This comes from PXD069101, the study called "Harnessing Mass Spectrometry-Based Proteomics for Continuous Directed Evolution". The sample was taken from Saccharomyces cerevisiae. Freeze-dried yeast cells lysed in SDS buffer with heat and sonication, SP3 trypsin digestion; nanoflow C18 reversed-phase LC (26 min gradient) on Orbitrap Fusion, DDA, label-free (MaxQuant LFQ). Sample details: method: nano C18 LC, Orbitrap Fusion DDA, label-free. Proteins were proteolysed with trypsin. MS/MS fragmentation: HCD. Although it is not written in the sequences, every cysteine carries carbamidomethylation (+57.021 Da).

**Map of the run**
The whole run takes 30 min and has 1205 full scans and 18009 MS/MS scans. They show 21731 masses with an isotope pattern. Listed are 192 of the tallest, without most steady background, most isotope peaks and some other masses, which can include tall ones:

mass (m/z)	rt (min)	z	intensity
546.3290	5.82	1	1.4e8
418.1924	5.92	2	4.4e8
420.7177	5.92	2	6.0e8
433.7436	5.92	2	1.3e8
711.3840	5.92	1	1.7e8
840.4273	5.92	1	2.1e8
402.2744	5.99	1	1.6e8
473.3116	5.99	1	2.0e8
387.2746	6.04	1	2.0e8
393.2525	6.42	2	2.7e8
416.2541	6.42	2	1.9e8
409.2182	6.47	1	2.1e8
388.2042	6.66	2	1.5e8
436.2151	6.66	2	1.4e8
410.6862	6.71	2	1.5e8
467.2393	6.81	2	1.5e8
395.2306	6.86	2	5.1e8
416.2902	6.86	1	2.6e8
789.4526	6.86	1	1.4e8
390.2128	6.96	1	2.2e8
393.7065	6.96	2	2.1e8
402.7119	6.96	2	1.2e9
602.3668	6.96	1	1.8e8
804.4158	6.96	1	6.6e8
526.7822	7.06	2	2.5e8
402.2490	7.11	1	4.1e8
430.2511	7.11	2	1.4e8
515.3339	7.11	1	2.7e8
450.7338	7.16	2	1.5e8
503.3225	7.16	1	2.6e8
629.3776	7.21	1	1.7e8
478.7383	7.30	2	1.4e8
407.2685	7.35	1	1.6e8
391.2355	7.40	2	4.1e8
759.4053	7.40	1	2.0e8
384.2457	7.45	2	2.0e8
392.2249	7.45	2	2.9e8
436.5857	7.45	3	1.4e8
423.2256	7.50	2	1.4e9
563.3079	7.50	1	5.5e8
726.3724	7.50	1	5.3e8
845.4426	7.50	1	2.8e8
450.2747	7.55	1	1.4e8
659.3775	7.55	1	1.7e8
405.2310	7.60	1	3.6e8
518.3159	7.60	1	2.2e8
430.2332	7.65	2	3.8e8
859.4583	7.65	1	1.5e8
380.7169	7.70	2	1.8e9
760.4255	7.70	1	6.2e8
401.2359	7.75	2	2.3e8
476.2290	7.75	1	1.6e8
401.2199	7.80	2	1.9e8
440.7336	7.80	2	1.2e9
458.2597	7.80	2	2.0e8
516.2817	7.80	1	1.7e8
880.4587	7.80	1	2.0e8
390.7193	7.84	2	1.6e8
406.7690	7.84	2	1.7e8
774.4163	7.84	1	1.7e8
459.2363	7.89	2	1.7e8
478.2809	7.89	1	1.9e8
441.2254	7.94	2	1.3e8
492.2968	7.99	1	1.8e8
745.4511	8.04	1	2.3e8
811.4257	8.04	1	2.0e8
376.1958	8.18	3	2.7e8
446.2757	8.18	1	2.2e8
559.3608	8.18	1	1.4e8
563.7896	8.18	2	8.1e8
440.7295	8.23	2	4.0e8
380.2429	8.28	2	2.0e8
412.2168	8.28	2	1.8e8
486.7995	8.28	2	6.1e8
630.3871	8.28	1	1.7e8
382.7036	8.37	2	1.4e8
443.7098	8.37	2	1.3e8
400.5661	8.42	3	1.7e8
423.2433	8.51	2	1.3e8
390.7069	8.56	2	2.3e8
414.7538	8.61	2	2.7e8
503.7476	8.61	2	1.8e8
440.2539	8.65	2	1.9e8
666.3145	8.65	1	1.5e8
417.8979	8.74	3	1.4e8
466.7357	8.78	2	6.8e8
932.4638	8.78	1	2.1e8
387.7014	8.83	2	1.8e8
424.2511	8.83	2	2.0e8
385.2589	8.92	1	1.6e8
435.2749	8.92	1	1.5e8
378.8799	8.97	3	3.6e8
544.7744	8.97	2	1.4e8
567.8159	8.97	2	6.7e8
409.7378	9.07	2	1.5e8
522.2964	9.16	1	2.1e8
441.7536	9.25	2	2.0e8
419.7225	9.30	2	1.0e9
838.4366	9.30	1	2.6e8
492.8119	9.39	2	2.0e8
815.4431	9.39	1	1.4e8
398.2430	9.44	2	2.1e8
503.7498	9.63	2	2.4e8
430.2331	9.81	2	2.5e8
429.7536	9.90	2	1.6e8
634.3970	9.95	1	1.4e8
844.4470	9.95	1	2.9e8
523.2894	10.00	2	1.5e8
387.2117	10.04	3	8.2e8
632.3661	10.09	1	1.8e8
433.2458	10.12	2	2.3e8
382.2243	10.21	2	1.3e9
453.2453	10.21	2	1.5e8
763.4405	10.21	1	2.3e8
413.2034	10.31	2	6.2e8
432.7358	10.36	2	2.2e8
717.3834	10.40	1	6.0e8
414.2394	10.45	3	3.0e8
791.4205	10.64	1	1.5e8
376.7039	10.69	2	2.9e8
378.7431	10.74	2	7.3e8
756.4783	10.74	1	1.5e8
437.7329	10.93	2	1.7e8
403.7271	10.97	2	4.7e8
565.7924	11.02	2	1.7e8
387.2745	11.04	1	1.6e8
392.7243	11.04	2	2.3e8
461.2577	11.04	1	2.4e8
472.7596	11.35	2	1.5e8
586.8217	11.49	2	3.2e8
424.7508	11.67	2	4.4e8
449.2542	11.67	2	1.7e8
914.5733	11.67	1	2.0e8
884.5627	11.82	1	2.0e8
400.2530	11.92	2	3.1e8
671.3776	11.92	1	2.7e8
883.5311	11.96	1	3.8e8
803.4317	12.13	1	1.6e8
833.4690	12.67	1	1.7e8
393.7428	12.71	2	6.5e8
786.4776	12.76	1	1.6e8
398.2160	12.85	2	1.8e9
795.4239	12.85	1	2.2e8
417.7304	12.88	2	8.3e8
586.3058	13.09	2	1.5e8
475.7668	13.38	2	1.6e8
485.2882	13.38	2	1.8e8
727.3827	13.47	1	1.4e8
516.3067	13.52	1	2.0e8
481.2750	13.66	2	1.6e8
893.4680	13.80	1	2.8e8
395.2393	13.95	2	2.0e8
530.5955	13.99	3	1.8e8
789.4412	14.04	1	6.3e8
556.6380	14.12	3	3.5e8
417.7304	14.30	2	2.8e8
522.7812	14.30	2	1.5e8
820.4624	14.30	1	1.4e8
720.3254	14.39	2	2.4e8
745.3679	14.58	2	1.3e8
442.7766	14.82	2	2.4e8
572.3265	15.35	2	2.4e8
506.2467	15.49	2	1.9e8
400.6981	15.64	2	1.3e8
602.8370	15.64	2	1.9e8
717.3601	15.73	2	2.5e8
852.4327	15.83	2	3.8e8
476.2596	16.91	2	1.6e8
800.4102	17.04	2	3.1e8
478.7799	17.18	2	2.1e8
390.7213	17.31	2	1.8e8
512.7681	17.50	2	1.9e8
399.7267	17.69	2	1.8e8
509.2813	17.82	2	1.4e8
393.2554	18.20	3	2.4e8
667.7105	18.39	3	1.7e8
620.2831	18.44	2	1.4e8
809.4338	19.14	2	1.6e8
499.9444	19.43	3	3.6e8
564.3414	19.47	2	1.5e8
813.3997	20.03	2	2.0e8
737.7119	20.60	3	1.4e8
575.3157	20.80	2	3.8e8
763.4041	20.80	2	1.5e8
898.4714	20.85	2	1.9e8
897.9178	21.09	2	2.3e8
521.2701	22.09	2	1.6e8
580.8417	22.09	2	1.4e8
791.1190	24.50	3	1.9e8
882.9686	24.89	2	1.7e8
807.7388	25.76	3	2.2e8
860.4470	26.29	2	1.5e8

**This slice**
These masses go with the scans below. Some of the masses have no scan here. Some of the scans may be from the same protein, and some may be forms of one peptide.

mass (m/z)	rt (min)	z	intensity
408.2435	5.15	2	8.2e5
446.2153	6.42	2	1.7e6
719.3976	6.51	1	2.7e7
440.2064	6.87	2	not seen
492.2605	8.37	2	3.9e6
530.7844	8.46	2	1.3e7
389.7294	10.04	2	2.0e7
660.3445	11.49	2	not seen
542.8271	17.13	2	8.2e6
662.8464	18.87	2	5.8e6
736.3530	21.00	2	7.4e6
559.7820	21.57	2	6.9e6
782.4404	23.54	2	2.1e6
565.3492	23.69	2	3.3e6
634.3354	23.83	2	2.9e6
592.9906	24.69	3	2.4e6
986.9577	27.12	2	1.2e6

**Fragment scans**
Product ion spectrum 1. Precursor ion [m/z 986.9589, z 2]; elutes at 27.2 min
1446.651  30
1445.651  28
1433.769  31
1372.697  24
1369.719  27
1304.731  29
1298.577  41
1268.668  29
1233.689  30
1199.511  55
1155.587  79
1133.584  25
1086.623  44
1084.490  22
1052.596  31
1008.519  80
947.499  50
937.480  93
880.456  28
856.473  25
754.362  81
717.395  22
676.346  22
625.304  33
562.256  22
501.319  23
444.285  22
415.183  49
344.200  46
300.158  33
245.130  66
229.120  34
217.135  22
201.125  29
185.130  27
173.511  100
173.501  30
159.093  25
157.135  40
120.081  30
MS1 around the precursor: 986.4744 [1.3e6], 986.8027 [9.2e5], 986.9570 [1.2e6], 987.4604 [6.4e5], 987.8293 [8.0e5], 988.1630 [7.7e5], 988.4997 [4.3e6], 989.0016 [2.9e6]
Peak labels: 415.183 y3 +HVC, 754.362 y6 +PLE, 1084.490 y9 +DNT, 1199.511 y10 +D, 1298.577 y11 +V, 1445.651 y12 +F, 229.120 b2 +ID, 201.125 a2, 300.158 int. LGE, 120.081 imm F, 1446.651 y12 iso1
Candidate sequences:
1) IDLGEFVDDNTPLEHVC (confidence 90%)

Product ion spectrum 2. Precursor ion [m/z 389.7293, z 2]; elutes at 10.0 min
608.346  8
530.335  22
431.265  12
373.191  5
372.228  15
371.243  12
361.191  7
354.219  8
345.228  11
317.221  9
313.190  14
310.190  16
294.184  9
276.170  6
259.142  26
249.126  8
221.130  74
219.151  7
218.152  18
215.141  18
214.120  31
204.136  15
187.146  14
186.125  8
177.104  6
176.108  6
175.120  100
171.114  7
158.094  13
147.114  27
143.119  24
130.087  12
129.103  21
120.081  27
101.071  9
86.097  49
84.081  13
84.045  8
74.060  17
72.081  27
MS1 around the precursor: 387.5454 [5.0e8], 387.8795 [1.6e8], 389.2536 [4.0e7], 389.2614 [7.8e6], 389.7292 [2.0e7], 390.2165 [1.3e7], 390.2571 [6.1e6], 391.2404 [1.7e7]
Peak labels: 147.114 y1 +K, 218.152 y2 +A, 317.221 y3 +V, 431.265 y4 +N, 530.335 y5 +V, 249.126 b2 +TF, 129.103 y1-H2O, 130.087 y1-NH3, 74.060 a1, 221.130 a2, 313.190 int. VNV, 361.191 int. FVN, 72.081 imm V, 84.081 imm K-NH3, 120.081 imm F
Candidate sequences:
1) TFVNVAK (confidence 85%)

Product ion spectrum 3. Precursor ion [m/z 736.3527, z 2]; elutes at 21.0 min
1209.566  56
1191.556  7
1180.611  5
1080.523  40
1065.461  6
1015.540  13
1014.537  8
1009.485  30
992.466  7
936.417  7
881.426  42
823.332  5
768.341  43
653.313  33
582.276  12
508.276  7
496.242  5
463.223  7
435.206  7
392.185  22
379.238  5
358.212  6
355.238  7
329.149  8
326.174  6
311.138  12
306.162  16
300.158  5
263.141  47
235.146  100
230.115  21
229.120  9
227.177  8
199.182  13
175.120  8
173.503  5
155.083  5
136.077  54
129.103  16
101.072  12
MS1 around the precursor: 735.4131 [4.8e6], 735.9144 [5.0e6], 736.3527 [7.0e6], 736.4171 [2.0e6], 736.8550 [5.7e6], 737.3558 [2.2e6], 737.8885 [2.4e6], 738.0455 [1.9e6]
Peak labels: 175.120 y1 +R, 306.162 y2 +M, 435.206 y3 +E, 582.276 y4 +F, 653.313 y5 +A, 768.341 y6 +D, 881.426 y7 +L, 1009.485 y8 +Q, 1080.523 y9 +A, 1209.566 y10 +E, 263.141 b2 +YV, 392.185 b3 +E, 463.223 b4 +A, 992.466 y8-NH3, 496.242 y8-H2O^2+, 1191.556 y10-H2O, 235.146 a2, 229.120 int. VE, 300.158 int. VEA, 311.138 int. EAQ-H2O, 329.149 int. EAQ, 101.072 imm Q, 136.077 imm Y
Candidate sequences:
1) YVEAQLDAFEMR (confidence 99%)

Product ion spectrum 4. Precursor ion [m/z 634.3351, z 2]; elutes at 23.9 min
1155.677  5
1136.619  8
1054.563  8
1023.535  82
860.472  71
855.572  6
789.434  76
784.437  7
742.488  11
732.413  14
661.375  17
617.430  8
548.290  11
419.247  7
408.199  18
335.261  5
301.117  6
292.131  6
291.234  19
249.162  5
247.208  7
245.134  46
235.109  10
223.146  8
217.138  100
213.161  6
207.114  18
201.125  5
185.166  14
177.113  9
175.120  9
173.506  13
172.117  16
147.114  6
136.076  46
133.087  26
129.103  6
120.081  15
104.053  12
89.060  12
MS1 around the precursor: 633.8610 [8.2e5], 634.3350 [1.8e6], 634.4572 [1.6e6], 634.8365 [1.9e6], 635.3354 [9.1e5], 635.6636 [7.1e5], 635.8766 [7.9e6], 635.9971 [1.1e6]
Peak labels: 175.120 y1 +R, 419.247 y3 +MI, 548.290 y4 +E, 661.375 y5 +L, 732.413 y6 +A, 789.434 y7 +G, 860.472 y8 +A, 1023.535 y9 +Y, 1136.619 y10 +L, 245.134 b2 +ML, 408.199 b3 +Y, 217.138 a2, 207.114 int. YA-CO, 235.109 int. YA, 292.131 int. YAG, 104.053 imm M, 136.076 imm Y
Candidate sequences:
1) MLYAGALEMIR (confidence 99%)

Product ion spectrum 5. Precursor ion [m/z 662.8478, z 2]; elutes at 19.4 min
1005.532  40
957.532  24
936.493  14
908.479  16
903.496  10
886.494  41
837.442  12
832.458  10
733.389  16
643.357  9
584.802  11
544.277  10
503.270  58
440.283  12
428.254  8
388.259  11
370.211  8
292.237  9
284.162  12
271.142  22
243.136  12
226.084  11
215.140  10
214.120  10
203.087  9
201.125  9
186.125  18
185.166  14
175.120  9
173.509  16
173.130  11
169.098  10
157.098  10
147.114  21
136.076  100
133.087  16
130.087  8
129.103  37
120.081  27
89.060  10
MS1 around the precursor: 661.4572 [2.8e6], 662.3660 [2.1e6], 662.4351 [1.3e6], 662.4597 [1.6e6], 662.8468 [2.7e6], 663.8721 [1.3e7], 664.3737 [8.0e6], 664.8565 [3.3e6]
Peak labels: 147.114 y1 +K, 837.442 y7, 908.479 y8 +A, 1005.532 y9 +P, 503.270 y9^2+, 584.802 y10^2+ +Y, 157.098 b2 +GV, 130.087 y1-NH3, 129.103 a2, 169.098 int. PA, 173.130 int. VT-CO, 201.125 int. VT, 120.081 imm F, 136.076 imm Y
Candidate sequences:
1) GVYPAEDFVTVK (confidence 90%)

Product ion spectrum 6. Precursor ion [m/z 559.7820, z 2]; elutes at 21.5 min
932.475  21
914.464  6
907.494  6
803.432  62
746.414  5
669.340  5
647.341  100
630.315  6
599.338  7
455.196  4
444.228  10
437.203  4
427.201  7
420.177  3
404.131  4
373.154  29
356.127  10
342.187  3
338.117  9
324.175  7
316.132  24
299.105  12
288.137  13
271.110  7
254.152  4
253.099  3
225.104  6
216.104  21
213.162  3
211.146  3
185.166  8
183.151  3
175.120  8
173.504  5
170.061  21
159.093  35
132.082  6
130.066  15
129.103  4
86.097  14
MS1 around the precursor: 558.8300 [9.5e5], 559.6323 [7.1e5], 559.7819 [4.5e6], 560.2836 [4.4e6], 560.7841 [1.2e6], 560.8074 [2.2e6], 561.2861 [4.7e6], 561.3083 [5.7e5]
Peak labels: 175.120 y1 +R, 437.203 y3 +MM, 647.341 y5 +PI, 324.175 y5^2+, 746.414 y6 +V, 803.432 y7 +G, 932.475 y8 +E, 316.132 b2 +WE, 373.154 b3 +G, 420.177 y3-NH3, 630.315 y5-NH3, 914.464 y8-H2O, 288.137 a2, 183.151 int. PI-CO, 211.146 int. PI, 254.152 int. GVP, 342.187 int. PIM, 86.097 imm L/I, 159.093 imm W
Candidate sequences:
1) WEGVPIMMR (confidence 99%)

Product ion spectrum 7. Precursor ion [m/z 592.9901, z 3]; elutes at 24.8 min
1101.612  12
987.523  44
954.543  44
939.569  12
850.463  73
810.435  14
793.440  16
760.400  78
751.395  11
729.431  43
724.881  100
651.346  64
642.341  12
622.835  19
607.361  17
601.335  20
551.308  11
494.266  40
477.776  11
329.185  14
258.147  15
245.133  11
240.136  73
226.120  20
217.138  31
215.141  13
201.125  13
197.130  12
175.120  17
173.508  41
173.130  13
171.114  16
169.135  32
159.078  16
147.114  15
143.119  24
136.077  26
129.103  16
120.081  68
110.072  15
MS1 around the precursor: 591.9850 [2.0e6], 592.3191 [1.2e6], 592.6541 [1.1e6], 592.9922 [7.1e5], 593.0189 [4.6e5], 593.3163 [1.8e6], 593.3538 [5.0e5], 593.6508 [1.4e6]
Peak labels: 147.114 y1 +K, 729.431 y6, 954.543 y8 +PQ, 477.776 y8^2+, 1101.612 y9 +F, 551.308 y9^2+, 245.133 b2 +LM, 129.103 y1-H2O, 217.138 a2, 120.081 imm F
Candidate sequences:
1) LMFNGLFPQPLTDRK (confidence 90%)

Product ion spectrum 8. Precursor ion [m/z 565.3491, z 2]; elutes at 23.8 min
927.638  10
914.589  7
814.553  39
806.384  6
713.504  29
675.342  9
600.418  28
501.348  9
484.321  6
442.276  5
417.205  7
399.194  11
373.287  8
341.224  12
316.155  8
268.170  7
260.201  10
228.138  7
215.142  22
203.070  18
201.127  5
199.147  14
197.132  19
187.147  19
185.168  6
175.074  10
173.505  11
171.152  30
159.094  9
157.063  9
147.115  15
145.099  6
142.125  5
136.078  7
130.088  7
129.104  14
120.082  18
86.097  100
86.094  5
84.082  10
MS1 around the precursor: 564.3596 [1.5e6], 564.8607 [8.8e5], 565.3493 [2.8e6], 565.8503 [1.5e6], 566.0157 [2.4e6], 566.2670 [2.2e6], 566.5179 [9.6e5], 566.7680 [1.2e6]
Peak labels: 147.115 y1 +K, 260.201 y2 +L, 373.287 y3 +I, 501.348 y4 +Q, 600.418 y5 +V, 713.504 y6 +L, 814.553 y7 +T, 927.638 y8 +L, 203.070 b2 +SD, 316.155 b3 +L, 417.205 b4 +T, 129.104 y1-H2O, 130.088 y1-NH3, 484.321 y4-NH3, 399.194 b4-H2O, 175.074 a2, 187.147 int. LT-CO, 197.132 int. LT-H2O, 215.142 int. LT, 228.138 int. VQ, 341.224 int. LVQ, 442.276 int. TLVQ, 84.082 imm K-NH3, 86.097 imm L/I
Candidate sequences:
1) SDLTLVQILK (confidence 99%)

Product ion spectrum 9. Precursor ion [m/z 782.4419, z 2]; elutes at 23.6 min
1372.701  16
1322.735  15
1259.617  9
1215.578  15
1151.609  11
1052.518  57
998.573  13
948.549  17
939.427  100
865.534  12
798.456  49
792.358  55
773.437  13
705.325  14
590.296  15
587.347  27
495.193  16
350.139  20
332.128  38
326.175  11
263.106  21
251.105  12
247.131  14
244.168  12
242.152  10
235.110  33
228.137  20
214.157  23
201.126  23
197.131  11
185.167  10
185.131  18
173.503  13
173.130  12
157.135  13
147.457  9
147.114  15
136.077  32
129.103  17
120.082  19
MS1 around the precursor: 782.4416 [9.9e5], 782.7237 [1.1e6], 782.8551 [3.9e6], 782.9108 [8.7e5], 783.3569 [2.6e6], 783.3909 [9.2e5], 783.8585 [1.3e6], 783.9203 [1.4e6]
Peak labels: 147.114 y1 +K, 587.347 y5, 948.549 y8 +TFL, 1322.735 y12, 242.152 b2 +QI, 129.103 y1-H2O, 326.175 b3-NH3, 214.157 a2, 773.437 parent-H2O^2+, 120.082 imm F
Candidate sequences:
1) QITSSVTFLPELTK (confidence 90%)

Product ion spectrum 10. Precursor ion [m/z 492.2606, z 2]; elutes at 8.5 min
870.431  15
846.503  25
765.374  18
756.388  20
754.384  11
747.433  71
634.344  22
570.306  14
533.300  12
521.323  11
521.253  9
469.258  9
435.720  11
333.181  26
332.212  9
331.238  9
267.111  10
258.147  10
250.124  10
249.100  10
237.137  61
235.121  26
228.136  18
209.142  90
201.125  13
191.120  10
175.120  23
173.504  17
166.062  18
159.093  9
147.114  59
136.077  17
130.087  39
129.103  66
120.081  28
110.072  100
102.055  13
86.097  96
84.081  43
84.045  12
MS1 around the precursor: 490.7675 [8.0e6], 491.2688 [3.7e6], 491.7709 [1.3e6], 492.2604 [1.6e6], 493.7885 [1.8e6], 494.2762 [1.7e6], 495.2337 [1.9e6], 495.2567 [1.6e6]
Peak labels: 147.114 y1 +K, 469.258 y5, 570.306 y6 +T, 756.388 y7 +W, 870.431 y8 +N, 435.720 y8^2+, 228.136 b2 +IN, 129.103 y1-H2O, 130.087 y1-NH3, 201.125 y2-NH3, 258.147 y3-NH3, 84.081 imm K-NH3, 86.097 imm L/I, 110.072 imm H, 159.093 imm W
Candidate sequences:
1) INWTHGGAK (confidence 99%)
Likely co-fragmented peptide: HVLTSIGEK [z=2] - 237.137 b2, 333.181 y3, 533.300 y5, 634.344 y6, 747.433 y7, 846.503 y8

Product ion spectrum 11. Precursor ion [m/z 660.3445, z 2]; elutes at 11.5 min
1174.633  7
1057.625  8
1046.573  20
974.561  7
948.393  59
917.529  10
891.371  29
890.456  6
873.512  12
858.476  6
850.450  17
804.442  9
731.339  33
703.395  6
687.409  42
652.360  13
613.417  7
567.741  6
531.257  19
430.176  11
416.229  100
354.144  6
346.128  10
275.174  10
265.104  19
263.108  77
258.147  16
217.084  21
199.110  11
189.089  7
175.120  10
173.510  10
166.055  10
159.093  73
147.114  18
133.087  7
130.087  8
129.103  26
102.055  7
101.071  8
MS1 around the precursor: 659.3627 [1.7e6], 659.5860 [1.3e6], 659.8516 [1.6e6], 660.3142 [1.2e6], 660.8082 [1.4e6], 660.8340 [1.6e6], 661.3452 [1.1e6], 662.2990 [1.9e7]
Peak labels: 147.114 y1 +K, 687.409 y7, 873.512 y9 +SV, 974.561 y10 +T, 217.084 b2 +TD, 346.128 b3 +E, 129.103 y1-H2O, 130.087 y1-NH3, 189.089 a2, 102.055 imm E
Candidate sequences:
1) TDETSVPLTSAAK (confidence 90%)

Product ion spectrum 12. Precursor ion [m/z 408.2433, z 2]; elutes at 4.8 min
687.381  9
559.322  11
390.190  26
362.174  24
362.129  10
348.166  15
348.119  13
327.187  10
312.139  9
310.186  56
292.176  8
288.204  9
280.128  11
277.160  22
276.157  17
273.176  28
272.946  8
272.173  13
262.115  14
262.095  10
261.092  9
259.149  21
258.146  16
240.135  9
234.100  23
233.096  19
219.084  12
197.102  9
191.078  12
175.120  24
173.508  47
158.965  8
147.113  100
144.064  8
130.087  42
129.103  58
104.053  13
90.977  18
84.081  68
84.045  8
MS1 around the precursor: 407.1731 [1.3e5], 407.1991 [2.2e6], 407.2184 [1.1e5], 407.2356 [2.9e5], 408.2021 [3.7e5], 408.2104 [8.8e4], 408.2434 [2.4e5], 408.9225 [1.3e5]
Peak labels: 147.113 y1 +K, 559.322 y5, 687.381 y6 +Q, 129.103 y1-H2O, 130.087 y1-NH3, 240.135 b2-NH3, 310.186 b3-H2O, 84.045 imm Q-NH3, 84.081 imm K-NH3
Candidate sequences:
1) KQANQVK (confidence 98%)

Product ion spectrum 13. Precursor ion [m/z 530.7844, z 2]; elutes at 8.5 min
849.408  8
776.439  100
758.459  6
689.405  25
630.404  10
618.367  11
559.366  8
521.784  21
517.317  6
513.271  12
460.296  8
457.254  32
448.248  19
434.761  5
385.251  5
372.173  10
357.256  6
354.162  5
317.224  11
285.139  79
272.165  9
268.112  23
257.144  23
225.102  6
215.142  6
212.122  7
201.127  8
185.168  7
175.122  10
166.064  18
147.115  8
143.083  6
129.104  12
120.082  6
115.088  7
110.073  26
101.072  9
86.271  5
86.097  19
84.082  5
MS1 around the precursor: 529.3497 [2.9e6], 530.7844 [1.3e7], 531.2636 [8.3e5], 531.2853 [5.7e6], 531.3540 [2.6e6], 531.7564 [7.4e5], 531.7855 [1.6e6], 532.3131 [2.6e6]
Peak labels: 175.122 y1 +R, 517.317 y5, 618.367 y6 +T, 689.405 y7 +A, 776.439 y8 +S, 457.254 y9^2+ +H, 285.139 b2 +FH, 372.173 b3 +S, 448.248 y9-H2O^2+, 354.162 b3-H2O, 257.144 a2, 521.784 parent-H2O^2+, 215.142 int. TL, 225.102 int. HS, 86.097 imm L/I, 110.073 imm H, 120.082 imm F
Candidate sequences:
1) FHSATLTAGR (confidence 99%)

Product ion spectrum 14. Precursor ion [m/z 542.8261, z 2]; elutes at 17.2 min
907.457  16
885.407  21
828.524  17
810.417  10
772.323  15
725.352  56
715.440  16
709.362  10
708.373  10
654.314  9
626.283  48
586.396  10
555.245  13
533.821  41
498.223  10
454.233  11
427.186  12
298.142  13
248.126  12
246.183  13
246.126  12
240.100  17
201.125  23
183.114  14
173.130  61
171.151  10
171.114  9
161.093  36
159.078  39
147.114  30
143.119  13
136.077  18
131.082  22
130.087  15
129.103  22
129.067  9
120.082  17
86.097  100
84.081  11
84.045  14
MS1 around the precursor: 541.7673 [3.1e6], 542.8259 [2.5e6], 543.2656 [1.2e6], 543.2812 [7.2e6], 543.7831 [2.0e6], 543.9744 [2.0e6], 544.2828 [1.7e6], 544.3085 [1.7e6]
Peak labels: 147.114 y1 +K, 246.183 y2 +V, 586.396 y5 +NLL, 715.440 y6 +E, 828.524 y7 +L, 129.103 y1-H2O, 130.087 y1-NH3, 240.100 b2-NH3, 708.373 b6-H2O, 709.362 b6-NH3, 533.821 parent-H2O^2+, 84.045 imm E-H2O, 84.081 imm K-NH3, 86.097 imm L/I
Candidate sequences:
1) QQLENLLVK (confidence 99%)

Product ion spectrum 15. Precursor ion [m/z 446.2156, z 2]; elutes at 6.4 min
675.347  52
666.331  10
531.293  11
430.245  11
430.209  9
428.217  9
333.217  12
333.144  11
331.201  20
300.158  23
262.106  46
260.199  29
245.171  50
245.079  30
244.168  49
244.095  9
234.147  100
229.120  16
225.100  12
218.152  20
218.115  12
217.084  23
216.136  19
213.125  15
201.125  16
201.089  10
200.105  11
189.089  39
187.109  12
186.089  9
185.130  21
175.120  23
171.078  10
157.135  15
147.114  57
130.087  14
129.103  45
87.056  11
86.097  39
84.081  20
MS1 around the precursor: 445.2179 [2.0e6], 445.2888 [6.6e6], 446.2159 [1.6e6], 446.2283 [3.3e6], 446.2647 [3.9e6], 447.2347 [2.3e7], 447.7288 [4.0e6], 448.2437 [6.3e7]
Peak labels: 175.120 y1 +R, 430.245 y4 +GTP, 531.293 y5 +T, 675.347 y7 +GS, 217.084 b2 +SE, 189.089 a2
Candidate sequences:
1) SEGSTGTPR (confidence 98%)

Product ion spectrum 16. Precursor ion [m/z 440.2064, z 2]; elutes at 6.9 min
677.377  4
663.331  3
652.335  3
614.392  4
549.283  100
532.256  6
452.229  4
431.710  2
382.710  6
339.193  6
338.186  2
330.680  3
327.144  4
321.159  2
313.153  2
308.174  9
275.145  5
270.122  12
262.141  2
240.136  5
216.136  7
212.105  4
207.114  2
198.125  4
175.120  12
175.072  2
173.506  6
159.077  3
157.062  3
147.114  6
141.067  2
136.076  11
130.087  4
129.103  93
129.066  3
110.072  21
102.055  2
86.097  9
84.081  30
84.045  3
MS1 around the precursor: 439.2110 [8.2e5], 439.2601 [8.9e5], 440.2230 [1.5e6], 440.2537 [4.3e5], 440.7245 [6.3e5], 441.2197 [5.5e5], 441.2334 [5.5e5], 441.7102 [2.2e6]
Peak labels: 175.120 y1 +R, 663.331 y5, 84.045 imm E-H2O, 102.055 imm E
Candidate sequences:
1) SECTVQR (confidence 90%)

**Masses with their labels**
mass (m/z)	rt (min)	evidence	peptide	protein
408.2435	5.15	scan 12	KQANQVK	RPS1B (or a close relative)
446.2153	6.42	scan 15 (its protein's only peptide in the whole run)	SEGSTGTPR	INH1 (rests on one peptide)
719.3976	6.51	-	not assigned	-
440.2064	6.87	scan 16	SECTVQR	GIS2
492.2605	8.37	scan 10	INWTHGGAK	LIA1
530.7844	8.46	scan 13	FHSATLTAGR	TRP5
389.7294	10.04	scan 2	TFVNVAK	ERG13
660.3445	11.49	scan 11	TDETSVPLTSAAK	NOP12
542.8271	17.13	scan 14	QQLENLLVK	RPG1
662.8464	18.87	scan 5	GVYPAEDFVTVK	MAD2
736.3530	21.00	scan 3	YVEAQLDAFEMR	EXG1
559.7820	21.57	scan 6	WEGVPIMMR	ZWF1
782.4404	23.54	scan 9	QITSSVTFLPELTK	MAD2
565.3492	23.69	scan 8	SDLTLVQILK	CRM1
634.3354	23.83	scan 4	MLYAGALEMIR	AIM7
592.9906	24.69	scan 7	LMFNGLFPQPLTDRK	EXG1
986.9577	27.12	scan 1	IDLGEFVDDNTPLEHVC	YDL086W

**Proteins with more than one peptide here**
- Scans 3 and 7: 2 peptides of Glucan 1,3-beta-glucosidase I/II (EXG1, P23776). These scans cover residues 392-403 and 424-438 of its 448 residues.
- Scans 5 and 9: 2 peptides of Mitotic spindle checkpoint component MAD2 (MAD2, P40958). These scans cover residues 30-41 and 127-140 of its 196 residues.